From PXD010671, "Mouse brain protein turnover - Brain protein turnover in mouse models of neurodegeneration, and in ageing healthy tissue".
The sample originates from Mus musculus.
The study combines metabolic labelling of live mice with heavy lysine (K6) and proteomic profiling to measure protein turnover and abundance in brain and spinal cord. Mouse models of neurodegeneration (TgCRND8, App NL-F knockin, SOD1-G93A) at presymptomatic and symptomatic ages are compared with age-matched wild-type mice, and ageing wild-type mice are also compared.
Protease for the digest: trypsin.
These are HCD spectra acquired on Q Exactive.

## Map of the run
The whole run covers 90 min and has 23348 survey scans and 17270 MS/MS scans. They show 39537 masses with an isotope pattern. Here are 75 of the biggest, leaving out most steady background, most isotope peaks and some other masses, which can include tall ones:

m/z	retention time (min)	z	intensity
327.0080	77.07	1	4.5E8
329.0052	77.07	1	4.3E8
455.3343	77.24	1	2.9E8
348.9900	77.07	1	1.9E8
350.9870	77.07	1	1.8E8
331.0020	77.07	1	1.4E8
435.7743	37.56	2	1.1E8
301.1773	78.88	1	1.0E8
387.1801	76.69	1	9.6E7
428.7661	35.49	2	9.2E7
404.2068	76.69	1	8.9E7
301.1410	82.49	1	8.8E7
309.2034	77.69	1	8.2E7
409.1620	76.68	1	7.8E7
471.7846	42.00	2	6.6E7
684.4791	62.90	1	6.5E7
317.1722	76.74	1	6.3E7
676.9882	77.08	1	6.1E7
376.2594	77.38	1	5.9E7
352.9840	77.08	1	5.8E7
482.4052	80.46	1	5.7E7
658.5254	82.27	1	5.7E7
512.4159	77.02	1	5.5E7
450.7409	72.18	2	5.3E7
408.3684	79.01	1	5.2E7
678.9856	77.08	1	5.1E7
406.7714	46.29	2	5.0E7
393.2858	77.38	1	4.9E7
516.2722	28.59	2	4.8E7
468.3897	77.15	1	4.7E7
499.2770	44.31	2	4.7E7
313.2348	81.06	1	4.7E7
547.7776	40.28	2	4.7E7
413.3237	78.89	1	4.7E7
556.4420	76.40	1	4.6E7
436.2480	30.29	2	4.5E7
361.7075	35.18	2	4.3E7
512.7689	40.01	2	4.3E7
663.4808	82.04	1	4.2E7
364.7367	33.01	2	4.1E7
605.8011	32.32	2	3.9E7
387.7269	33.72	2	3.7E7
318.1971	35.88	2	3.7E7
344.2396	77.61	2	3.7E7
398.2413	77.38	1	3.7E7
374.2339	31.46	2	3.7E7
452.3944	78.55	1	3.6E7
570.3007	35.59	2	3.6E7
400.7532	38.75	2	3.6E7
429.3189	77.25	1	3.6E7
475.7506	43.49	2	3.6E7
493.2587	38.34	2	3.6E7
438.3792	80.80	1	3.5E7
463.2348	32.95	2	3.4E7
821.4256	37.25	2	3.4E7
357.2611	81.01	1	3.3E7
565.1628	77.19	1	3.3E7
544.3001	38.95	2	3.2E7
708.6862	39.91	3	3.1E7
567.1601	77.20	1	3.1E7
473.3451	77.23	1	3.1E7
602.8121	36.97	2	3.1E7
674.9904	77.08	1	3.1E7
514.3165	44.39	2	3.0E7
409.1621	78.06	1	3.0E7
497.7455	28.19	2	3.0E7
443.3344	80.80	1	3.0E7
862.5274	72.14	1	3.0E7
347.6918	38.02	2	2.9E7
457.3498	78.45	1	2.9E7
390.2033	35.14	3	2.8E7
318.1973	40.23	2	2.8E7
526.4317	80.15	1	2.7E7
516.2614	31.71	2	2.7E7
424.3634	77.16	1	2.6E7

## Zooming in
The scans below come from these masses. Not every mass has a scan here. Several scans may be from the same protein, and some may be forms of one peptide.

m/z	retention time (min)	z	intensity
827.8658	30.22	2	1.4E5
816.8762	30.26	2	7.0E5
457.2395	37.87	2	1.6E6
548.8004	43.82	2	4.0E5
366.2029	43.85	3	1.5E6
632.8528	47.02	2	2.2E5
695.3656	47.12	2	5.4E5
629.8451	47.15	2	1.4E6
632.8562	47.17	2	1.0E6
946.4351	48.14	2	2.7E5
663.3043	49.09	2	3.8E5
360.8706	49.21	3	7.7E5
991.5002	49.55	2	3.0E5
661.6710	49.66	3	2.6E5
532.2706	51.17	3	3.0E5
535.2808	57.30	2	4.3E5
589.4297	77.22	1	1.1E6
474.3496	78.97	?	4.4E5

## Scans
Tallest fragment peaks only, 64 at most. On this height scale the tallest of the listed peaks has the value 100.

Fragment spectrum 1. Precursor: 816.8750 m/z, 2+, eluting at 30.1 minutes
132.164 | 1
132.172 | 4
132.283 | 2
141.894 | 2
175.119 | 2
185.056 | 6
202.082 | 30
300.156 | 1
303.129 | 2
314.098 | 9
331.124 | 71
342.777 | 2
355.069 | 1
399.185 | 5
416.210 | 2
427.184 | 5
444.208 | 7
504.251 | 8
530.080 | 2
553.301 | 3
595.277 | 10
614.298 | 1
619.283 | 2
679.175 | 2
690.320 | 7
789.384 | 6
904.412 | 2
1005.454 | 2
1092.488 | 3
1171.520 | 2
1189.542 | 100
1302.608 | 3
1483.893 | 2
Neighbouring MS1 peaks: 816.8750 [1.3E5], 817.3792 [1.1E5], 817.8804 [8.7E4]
Leading candidate: SNEIPSTDVADQSNR
Estimated confidence: 0.99
Source protein: BDNF/NT-3 growth factors receptor (Ntrk2, P15209)
Ion assignments:
175.119 y1
185.056 b2-NH3
202.082 b2
303.129 a3
314.098 b3-NH3
331.124 b3
416.210 a4
427.184 b4-NH3
444.208 b4
504.251 y4
595.277 y11++
619.283 y5
690.320 y6
789.384 y7
904.412 y8
1005.454 y9
1092.488 y10
1171.520 y11-H2O
1189.542 y11

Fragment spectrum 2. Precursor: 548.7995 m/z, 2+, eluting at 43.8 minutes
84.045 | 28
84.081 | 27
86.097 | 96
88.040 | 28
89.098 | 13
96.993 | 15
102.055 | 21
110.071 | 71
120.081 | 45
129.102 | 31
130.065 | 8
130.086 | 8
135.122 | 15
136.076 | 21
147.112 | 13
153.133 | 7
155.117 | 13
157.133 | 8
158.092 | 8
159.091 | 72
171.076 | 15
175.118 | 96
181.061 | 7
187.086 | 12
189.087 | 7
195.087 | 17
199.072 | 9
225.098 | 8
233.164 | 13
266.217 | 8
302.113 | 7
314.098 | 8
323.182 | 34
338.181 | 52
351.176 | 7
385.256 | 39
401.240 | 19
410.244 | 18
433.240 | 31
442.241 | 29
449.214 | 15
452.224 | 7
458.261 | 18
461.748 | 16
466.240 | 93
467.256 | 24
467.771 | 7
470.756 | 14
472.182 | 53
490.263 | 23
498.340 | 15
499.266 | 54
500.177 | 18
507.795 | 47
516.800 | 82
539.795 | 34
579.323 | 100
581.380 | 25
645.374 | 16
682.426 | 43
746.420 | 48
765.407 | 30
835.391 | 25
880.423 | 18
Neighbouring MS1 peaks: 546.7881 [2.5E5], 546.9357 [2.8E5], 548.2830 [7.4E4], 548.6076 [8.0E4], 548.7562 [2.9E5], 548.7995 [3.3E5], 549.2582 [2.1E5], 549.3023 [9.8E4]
Leading candidate: VGGHTM[Oxidation]LPIR
Estimated confidence: 0.99
Source protein: BDNF/NT-3 growth factors receptor (Ntrk2, P15209) (or a close relative)
Ion assignments:
86.097 L/I immonium
110.071 H immonium
129.102 a2
158.092 y1-NH3
175.118 y1
323.182 a4
351.176 b4
385.256 y3
410.244 y7-CH4SO++
433.240 y7-H2O++
442.241 y7++
452.224 b5
461.748 b9++
470.756 y8++
490.263 y9-H2O++
498.340 y4
499.266 y9++
516.800 prec-CH4SO++
539.795 prec-H2O++
581.380 y5-CH4SO
645.374 y5
682.426 y6-CH4SO
746.420 y6

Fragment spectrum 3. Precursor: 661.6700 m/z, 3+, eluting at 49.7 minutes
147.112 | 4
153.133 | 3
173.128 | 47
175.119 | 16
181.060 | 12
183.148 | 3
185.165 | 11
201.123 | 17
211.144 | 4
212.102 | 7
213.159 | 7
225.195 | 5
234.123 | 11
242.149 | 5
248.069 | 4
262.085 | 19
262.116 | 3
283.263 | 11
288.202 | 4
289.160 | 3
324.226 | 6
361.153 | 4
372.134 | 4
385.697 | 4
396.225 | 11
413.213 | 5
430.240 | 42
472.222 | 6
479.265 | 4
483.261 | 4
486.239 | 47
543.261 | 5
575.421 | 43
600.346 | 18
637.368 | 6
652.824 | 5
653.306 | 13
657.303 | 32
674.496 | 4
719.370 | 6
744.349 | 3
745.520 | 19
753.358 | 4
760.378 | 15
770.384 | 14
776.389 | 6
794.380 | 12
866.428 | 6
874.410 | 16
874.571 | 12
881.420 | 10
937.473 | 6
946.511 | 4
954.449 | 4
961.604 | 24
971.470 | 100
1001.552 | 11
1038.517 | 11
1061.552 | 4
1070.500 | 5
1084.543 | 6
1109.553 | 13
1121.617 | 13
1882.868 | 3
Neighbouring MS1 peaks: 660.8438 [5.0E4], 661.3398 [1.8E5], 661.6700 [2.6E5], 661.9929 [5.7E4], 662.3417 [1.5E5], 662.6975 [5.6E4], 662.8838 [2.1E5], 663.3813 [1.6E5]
Leading candidate: NM[Oxidation]PLANLQIPNC[Carbamidomethyl]GLPSAR as its M+1 isotope
Estimated confidence: 0.98
Source protein: BDNF/NT-3 growth factors receptor (Ntrk2, P15209)
Ion assignments:
175.119 y1
183.148 internal-PL-CO
211.144 internal-PL
212.102 internal-PN
242.149 internal-LQ
262.085 b2
372.134 internal-PNC[Carbamidomethyl]
396.225 internal-PLAN
413.213 y4-NH3
430.240 y4
472.222 b4
486.239 y9++
543.261 b5
600.346 y6
637.368 internal-PLANLQ
657.303 b6
753.358 b7-NH3
760.378 y7
770.384 b7
874.410 y8
881.420 b8-NH3
954.449 y9-NH3
971.470 y9

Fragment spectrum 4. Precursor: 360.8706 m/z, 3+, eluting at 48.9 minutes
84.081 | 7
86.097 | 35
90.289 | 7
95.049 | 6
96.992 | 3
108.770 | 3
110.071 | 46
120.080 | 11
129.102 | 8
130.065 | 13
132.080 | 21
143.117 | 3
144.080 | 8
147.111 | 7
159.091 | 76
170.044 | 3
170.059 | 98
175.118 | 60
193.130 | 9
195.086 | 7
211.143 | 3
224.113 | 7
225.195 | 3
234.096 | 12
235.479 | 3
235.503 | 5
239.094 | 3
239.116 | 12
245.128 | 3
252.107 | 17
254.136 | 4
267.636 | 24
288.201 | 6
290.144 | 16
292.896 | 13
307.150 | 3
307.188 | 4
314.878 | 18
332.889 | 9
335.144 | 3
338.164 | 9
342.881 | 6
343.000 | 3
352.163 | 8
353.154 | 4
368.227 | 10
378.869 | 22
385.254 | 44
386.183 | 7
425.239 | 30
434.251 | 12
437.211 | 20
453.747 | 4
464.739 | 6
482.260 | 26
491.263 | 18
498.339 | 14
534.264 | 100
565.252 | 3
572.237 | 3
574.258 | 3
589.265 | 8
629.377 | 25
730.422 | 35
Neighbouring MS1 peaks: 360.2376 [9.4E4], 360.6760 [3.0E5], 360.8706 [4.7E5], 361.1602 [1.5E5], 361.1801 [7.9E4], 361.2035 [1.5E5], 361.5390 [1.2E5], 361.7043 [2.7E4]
Against scan 2, this peptide measures about 15.99 Da lighter. Shared peaks include scan 2's y1, y3 and y4. Moved by the same mass, divided by the ion's charge: that scan's b9++ to 453.747, y5 to 629.377, y6 to 730.422, y7++ to 434.251, y9++ to 491.263.
Leading candidate: VGGHTMLPIR
Estimated confidence: 0.99
Source protein: BDNF/NT-3 growth factors receptor (Ntrk2, P15209) (or a close relative)
Ion assignments:
86.097 L/I immonium
110.071 H immonium
129.102 a2
175.118 y1
193.130 y3++
252.107 internal-GGH
288.201 y2
353.154 internal-GGHT
368.227 y3-NH3
385.254 y3
425.239 y7-H2O++
434.251 y7++
453.747 b9++
482.260 y9-H2O++
491.263 y9++
498.339 y4
565.252 b6-H2O
629.377 y5
730.422 y6

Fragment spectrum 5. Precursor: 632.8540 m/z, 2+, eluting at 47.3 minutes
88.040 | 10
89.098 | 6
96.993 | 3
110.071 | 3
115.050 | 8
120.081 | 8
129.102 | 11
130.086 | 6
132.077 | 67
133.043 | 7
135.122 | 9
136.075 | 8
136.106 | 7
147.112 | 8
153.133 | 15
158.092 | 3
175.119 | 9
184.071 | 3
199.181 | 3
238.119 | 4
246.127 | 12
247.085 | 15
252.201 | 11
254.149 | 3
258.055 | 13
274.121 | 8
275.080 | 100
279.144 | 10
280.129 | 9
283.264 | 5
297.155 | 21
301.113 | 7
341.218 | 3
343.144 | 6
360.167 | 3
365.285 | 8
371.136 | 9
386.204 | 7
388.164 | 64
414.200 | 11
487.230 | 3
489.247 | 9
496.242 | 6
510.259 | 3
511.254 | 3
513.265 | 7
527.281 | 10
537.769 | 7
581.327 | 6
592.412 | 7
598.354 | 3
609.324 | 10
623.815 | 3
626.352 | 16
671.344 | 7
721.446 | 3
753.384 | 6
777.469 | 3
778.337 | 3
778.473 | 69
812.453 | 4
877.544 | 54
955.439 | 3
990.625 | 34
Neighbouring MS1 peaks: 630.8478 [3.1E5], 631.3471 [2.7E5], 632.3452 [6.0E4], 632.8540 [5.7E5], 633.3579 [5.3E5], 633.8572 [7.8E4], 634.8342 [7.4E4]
Leading candidate: NC[Carbamidomethyl]LVGENLLVK[Label:13C(6)]
Estimated confidence: 0.99
Source protein: BDNF/NT-3 growth factors receptor (Ntrk2, P15209)
Ion assignments:
133.043 C(cam) immonium
135.122 y1-H2O
136.106 y1-NH3
153.133 y1
246.127 internal-C[Carbamidomethyl]L-CO
247.085 a2
252.201 y2
258.055 b2-NH3
274.121 internal-C[Carbamidomethyl]L
275.080 b2
301.113 internal-GEN
341.218 internal-NLL
360.167 a3
365.285 y3
371.136 b3-NH3
388.164 b3
414.200 internal-GENL
487.230 b4
592.412 y5
721.446 y6
778.473 y7
877.544 y8
990.625 y9

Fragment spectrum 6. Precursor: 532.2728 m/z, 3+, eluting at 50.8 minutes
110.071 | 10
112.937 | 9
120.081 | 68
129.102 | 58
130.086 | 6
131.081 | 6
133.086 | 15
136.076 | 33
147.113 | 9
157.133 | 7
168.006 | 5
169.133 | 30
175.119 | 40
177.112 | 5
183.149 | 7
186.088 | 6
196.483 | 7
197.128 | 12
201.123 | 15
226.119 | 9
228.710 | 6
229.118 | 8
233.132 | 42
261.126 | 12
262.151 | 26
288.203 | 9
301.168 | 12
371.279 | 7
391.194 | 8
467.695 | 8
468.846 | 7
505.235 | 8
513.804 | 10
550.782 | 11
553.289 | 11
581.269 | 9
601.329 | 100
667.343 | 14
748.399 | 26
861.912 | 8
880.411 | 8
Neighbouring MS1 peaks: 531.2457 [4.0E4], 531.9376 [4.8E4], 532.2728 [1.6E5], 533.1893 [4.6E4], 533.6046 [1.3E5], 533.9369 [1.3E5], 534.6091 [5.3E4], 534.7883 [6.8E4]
Leading candidate: M[Oxidation]LDIGGDKFPLESR as its M+1 isotope
Estimated confidence: 0.99
Source protein: Electroneutral sodium bicarbonate exchanger 1 (Slc4a8, Q8JZR6)
Ion assignments:
120.081 F immonium
175.119 y1
197.128 b2-CH4SO
201.123 internal-LD-CO
229.118 internal-LD
233.132 a2
261.126 b2
262.151 y2
301.168 y5++
391.194 y3
553.289 y10++
601.329 y5
667.343 y12++
748.399 y6

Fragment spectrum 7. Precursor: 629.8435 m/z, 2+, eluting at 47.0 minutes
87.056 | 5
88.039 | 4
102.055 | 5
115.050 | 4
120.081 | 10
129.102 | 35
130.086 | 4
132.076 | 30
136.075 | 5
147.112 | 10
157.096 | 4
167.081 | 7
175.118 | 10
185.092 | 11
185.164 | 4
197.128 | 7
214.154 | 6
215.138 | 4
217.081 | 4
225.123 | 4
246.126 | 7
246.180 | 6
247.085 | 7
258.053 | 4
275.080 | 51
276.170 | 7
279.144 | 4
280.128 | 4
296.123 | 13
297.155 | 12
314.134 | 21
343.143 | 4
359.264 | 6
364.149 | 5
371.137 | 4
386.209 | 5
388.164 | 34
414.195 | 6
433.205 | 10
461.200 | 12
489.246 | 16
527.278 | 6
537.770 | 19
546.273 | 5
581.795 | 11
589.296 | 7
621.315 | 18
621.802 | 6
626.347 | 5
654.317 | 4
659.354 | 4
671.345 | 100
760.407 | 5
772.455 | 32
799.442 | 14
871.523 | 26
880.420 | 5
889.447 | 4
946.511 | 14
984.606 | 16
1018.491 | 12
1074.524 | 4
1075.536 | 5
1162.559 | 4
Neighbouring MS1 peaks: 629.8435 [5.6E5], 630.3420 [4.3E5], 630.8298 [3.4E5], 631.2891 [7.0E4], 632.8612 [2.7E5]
Relative to scan 5, this peptide measures about 6.02 Da lighter. The peaks in common include that scan's b2 and b3. Shifted by that mass: that scan's y1 to 147.112, y2 to 246.180, y3 to 359.264, y7 to 772.455, y8 to 871.523.
Leading candidate: NC[Carbamidomethyl]LVGENLLVK
Estimated confidence: 0.99
Source protein: BDNF/NT-3 growth factors receptor (Ntrk2, P15209)
Ion assignments:
87.056 a1
102.055 E immonium
129.102 y1-H2O
130.086 y1-NH3
147.112 y1
246.180 y2
247.085 a2
258.053 b2-NH3
275.080 b2
359.264 y3
371.137 b3-NH3
388.164 b3
414.195 internal-GENL
772.455 y7
871.523 y8
984.606 y9
Likely co-fragmented peptide: QIEETLSHFR [z=2] - y1 175.118, y4 546.273, y6 760.407, y7 889.447, y8 1018.491

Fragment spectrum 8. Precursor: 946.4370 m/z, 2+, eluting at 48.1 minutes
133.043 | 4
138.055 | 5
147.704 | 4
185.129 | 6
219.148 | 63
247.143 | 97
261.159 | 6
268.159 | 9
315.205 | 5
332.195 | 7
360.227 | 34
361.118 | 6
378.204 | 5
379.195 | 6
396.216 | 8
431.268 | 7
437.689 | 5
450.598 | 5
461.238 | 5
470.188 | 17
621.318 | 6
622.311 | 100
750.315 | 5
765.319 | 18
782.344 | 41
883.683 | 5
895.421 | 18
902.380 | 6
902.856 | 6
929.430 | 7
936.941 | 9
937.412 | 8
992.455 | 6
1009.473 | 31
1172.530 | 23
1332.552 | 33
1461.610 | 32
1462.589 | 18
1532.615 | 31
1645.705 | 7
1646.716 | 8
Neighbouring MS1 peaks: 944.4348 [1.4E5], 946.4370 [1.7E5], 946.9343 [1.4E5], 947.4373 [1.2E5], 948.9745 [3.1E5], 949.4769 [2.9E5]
Leading candidate: VFLAEC[Carbamidomethyl]YNLC[Carbamidomethyl]PEQDK[Label:13C(6)]
Estimated confidence: 0.99
Source protein: BDNF/NT-3 growth factors receptor (Ntrk2, P15209)
Ion assignments:
133.043 C(cam) immonium
185.129 internal-LA
219.148 a2
247.143 b2
261.159 internal-FL
268.159 y2
332.195 internal-FLA
360.227 b3
361.118 internal-AEC[Carbamidomethyl]
378.204 y3-H2O
379.195 y3-NH3
396.216 y3
431.268 b4
461.238 internal-FLAE
470.188 internal-PEQD
622.311 y5
765.319 y6-NH3
782.344 y6
895.421 y7
992.455 y8-NH3
1009.473 y8
1172.530 y9
1332.552 y10
1461.610 y11
1532.615 y12
1645.705 y13
1646.716 y13 isotope

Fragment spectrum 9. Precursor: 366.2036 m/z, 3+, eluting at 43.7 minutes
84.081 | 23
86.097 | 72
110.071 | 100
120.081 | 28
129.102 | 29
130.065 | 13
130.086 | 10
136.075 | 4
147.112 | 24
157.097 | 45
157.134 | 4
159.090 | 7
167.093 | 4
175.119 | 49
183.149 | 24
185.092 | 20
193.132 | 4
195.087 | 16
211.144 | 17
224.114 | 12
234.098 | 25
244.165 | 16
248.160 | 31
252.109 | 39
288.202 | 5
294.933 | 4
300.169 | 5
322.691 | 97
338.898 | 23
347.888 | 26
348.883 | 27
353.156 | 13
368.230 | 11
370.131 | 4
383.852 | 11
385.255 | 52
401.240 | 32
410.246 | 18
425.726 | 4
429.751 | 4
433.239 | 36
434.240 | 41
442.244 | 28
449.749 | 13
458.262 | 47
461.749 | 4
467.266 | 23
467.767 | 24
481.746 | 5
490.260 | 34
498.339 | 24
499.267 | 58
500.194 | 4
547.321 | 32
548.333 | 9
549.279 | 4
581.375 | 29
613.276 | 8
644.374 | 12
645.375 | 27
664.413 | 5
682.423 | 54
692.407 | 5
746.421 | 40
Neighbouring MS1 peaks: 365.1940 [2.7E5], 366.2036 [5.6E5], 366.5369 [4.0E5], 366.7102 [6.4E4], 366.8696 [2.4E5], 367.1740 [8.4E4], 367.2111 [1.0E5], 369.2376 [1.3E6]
Same neutral mass as scan 2, in a different charge state and at about the same time. Recurring here: scan 2's b9++, y1, y3, y4, y5, y6, y7++ and y9++.
Leading candidate: VGGHTM[Oxidation]LPIR
Estimated confidence: 0.99
Source protein: BDNF/NT-3 growth factors receptor (Ntrk2, P15209) (or a close relative)
Ion assignments:
86.097 L/I immonium
110.071 H immonium
129.102 a2
157.097 b2
167.093 internal-GH-CO
175.119 y1
183.149 internal-LP-CO
193.132 y3++
195.087 internal-GH
211.144 internal-LP
252.109 internal-GGH
288.202 y2
353.156 internal-GGHT
368.230 y3-NH3
385.255 y3
410.246 y7-CH4SO++
433.239 y7-H2O++
442.244 y7++
461.749 b9++
467.266 y9-CH4SO++
467.767 y9-CH4SO++ isotope
490.260 y9-H2O++
498.339 y4
499.267 y9++
581.375 y5-CH4SO
645.375 y5
682.423 y6-CH4SO
746.421 y6

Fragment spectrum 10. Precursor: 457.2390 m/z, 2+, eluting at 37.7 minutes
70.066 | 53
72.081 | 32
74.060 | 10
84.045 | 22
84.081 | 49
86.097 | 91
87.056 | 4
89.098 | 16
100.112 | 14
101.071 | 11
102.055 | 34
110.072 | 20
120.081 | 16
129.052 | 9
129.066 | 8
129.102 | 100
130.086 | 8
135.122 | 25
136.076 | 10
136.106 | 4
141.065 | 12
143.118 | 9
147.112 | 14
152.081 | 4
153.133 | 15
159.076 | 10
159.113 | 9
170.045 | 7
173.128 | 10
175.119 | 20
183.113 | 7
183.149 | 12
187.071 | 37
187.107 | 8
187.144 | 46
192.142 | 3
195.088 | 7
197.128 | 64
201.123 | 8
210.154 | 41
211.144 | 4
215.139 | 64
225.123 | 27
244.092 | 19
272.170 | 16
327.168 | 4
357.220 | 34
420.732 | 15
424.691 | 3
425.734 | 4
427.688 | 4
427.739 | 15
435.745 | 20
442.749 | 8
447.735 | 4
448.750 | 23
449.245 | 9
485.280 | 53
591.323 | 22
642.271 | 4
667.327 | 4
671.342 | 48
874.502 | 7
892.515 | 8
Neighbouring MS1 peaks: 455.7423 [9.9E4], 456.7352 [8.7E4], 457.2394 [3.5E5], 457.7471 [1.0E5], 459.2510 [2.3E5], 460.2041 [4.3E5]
Leading candidate: ELGEGAFGK[Label:13C(6)]
Estimated confidence: 0.99
Source protein: BDNF/NT-3 growth factors receptor (Ntrk2, P15209) (or a close relative)
Ion assignments:
84.045 E-H2O immonium
86.097 L/I immonium
102.055 a1
120.081 F immonium
135.122 y1-H2O
136.106 y1-NH3
153.133 y1
192.142 y2-H2O
210.154 y2
215.139 a2
225.123 b2-H2O
244.092 internal-GEG
327.168 y7-H2O++
357.220 y3
485.280 y5
671.342 y7

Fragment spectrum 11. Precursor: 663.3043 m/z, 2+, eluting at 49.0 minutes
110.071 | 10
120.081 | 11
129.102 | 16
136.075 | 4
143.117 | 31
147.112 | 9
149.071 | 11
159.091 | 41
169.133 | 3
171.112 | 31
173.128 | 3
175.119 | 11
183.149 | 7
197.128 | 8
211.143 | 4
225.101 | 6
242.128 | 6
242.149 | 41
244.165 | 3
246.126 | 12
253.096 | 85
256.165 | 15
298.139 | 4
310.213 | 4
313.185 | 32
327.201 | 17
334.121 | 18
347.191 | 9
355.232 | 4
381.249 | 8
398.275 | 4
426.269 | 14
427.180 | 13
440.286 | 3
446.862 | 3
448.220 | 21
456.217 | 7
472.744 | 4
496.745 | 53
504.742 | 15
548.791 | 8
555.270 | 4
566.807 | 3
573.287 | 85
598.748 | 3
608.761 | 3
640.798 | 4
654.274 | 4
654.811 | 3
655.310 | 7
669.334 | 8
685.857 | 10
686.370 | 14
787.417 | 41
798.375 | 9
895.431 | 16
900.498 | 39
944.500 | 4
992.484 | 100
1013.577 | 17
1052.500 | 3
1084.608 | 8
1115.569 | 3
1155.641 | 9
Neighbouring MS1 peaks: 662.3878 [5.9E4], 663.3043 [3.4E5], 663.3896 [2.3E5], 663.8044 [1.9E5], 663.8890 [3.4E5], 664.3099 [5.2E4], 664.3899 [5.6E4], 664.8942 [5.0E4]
Leading candidate: WM[Oxidation]PPESIMYR
Estimated confidence: 0.95
Source protein: BDNF/NT-3 growth factors receptor (Ntrk2, P15209) (or a close relative)
Ion assignments:
136.075 Y immonium
159.091 W immonium
175.119 y1
334.121 b2
448.220 y7++
496.745 y8++
655.310 internal-PPESIM
669.334 y5
798.375 y6
895.431 y7
992.484 y8
Likely co-fragmented peptide: AVAALLTIPEAEK [z=2] - y1 147.112, b2 171.112, b3 242.149, b4 313.185, y3 347.191, b5 426.269, y5 573.287, y6 686.370, y7 787.417, y8 900.498

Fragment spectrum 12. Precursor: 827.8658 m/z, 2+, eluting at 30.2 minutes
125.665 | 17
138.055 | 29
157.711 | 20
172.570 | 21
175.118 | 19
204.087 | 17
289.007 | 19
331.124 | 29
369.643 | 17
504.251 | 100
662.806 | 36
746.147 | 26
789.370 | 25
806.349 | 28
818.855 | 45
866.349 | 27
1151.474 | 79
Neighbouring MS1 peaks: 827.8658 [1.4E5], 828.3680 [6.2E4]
Leading candidate: no peptide assigned

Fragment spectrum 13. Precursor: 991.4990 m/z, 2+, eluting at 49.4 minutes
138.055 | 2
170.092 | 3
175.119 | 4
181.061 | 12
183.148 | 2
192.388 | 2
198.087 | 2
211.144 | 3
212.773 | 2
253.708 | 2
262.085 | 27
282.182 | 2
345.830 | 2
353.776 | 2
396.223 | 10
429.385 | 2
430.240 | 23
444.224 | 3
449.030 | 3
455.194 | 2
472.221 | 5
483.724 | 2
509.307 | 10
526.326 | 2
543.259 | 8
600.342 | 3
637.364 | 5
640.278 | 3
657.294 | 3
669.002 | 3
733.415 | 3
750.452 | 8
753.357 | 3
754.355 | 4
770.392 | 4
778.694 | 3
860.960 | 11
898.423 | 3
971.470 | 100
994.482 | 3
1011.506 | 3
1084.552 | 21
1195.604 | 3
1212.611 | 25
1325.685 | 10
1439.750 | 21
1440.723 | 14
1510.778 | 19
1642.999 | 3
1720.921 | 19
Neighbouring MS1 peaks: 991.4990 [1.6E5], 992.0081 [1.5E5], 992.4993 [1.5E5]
Leading candidate: NM[Oxidation]PLANLQIPNC[Carbamidomethyl]GLPSAR
Estimated confidence: 0.99
Source protein: BDNF/NT-3 growth factors receptor (Ntrk2, P15209)
Ion assignments:
175.119 y1
183.148 internal-PL-CO
198.087 b2-CH4SO
211.144 internal-PL
262.085 b2
282.182 internal-PLA
396.223 internal-PLAN
430.240 y4
444.224 a4
455.194 b4-NH3
472.221 b4
509.307 internal-PLANL
543.259 b5
600.342 y6
637.364 internal-PLANLQ
640.278 b6-NH3
657.294 b6
753.357 b7-NH3
770.392 b7
860.960 y16++
971.470 y9
1084.552 y10
1212.611 y11
1325.685 y12
1439.750 y13
1510.778 y14
1720.921 y16

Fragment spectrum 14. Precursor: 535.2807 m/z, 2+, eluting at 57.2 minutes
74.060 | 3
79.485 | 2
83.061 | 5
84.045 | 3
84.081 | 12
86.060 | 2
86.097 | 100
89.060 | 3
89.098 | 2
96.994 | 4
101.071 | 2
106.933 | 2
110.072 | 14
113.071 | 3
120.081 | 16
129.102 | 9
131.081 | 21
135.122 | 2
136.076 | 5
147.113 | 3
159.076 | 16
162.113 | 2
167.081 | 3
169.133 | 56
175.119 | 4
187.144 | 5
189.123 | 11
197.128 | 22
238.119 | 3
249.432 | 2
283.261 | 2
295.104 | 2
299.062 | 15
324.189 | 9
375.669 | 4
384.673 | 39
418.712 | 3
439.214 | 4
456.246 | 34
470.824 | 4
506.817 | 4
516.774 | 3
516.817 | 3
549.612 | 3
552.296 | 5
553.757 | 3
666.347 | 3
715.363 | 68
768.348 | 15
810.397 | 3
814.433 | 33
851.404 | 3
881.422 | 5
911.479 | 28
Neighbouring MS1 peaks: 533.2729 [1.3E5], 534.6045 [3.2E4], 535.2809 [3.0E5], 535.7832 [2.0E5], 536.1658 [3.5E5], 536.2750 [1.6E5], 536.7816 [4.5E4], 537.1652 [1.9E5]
Leading candidate: ASPVYLDILG and a sodium ion in place of a proton (+21.982 Da), position not fixed by the fragments
Estimated confidence: 0.90
Source protein: BDNF/NT-3 growth factors receptor (Ntrk2, P15209)
Ion assignments:
86.097 L/I immonium
131.081 a2
136.076 Y immonium
159.076 b2
169.133 internal-PV-CO
189.123 y2
197.128 internal-PV
238.119 b3-H2O
439.214 y4
552.296 y5
715.363 y6
768.348 b7
814.433 y7
881.422 b8
911.479 y8

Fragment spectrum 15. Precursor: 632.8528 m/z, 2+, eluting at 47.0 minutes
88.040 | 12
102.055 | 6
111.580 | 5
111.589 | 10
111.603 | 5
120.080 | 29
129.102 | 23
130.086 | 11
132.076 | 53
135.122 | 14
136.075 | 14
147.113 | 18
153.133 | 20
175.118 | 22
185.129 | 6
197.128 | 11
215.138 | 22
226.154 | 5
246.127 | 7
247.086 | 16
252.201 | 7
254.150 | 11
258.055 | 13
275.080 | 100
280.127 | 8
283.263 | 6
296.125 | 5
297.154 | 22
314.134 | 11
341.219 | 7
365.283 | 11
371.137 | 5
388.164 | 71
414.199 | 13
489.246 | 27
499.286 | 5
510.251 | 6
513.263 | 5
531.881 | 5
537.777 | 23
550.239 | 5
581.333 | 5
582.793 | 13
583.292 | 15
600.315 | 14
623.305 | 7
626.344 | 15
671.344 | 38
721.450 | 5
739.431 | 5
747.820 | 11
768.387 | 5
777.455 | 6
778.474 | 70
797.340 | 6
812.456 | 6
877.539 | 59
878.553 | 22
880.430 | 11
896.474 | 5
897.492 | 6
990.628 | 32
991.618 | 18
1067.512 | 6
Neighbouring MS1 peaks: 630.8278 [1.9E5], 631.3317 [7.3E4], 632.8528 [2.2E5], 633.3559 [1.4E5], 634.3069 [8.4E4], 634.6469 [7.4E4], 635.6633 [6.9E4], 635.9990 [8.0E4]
Same precursor as scan 5 and at about the same time. The peaks in common include that scan's b3, y1, y2, y3, y6, y7, y8 and y9.
Leading candidate: NC[Carbamidomethyl]LVGENLLVK[Label:13C(6)]
Estimated confidence: 0.99
Source protein: BDNF/NT-3 growth factors receptor (Ntrk2, P15209)
Ion assignments:
102.055 E immonium
135.122 y1-H2O
153.133 y1
247.086 a2
252.201 y2
258.055 b2-NH3
275.080 b2
341.219 internal-NLL
365.283 y3
371.137 b3-NH3
388.164 b3
414.199 internal-GENL
721.450 y6
778.474 y7
877.539 y8
990.628 y9

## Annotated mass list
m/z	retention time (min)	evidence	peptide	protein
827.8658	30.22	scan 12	unknown	-
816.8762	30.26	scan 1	SNEIPSTDVADQSNR	Ntrk2
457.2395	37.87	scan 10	ELGEGAFGK[Label:13C(6)]	Ntrk2 (or a close relative)
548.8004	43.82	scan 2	VGGHTM[Oxidation]LPIR	Ntrk2 (or a close relative)
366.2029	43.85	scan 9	VGGHTM[Oxidation]LPIR	Ntrk2 (or a close relative)
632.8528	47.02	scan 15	NC[Carbamidomethyl]LVGENLLVK[Label:13C(6)]	Ntrk2
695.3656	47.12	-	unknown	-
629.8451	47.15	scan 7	NC[Carbamidomethyl]LVGENLLVK	Ntrk2
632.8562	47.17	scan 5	NC[Carbamidomethyl]LVGENLLVK[Label:13C(6)]	Ntrk2
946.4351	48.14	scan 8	VFLAEC[Carbamidomethyl]YNLC[Carbamidomethyl]PEQDK[Label:13C(6)]	Ntrk2
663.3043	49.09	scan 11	WM[Oxidation]PPESIMYR	Ntrk2 (or a close relative)
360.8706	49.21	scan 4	VGGHTMLPIR	Ntrk2 (or a close relative)
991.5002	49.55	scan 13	NM[Oxidation]PLANLQIPNC[Carbamidomethyl]GLPSAR	Ntrk2
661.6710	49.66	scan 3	NM[Oxidation]PLANLQIPNC[Carbamidomethyl]GLPSAR as its M+1 isotope	Ntrk2
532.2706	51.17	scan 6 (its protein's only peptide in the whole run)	M[Oxidation]LDIGGDKFPLESR as its M+1 isotope	Slc4a8 (rests on one peptide)
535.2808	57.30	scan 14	ASPVYLDILG with a sodium ion in place of a proton (+21.982 Da) (unlocalised)	Ntrk2
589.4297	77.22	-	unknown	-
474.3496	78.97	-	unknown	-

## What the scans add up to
- Scans 1, 2, 3, 4, 5, 7, 8, 9, 10, 11, 13, 14 and 15: 8 peptides of BDNF/NT-3 growth factors receptor (Ntrk2, P15209). These scans cover residues 183-200, 413-427, 542-565, 680-690, 708-727 and 812-821 of its 821 residues. 3 of the peptides could also come from a close relative.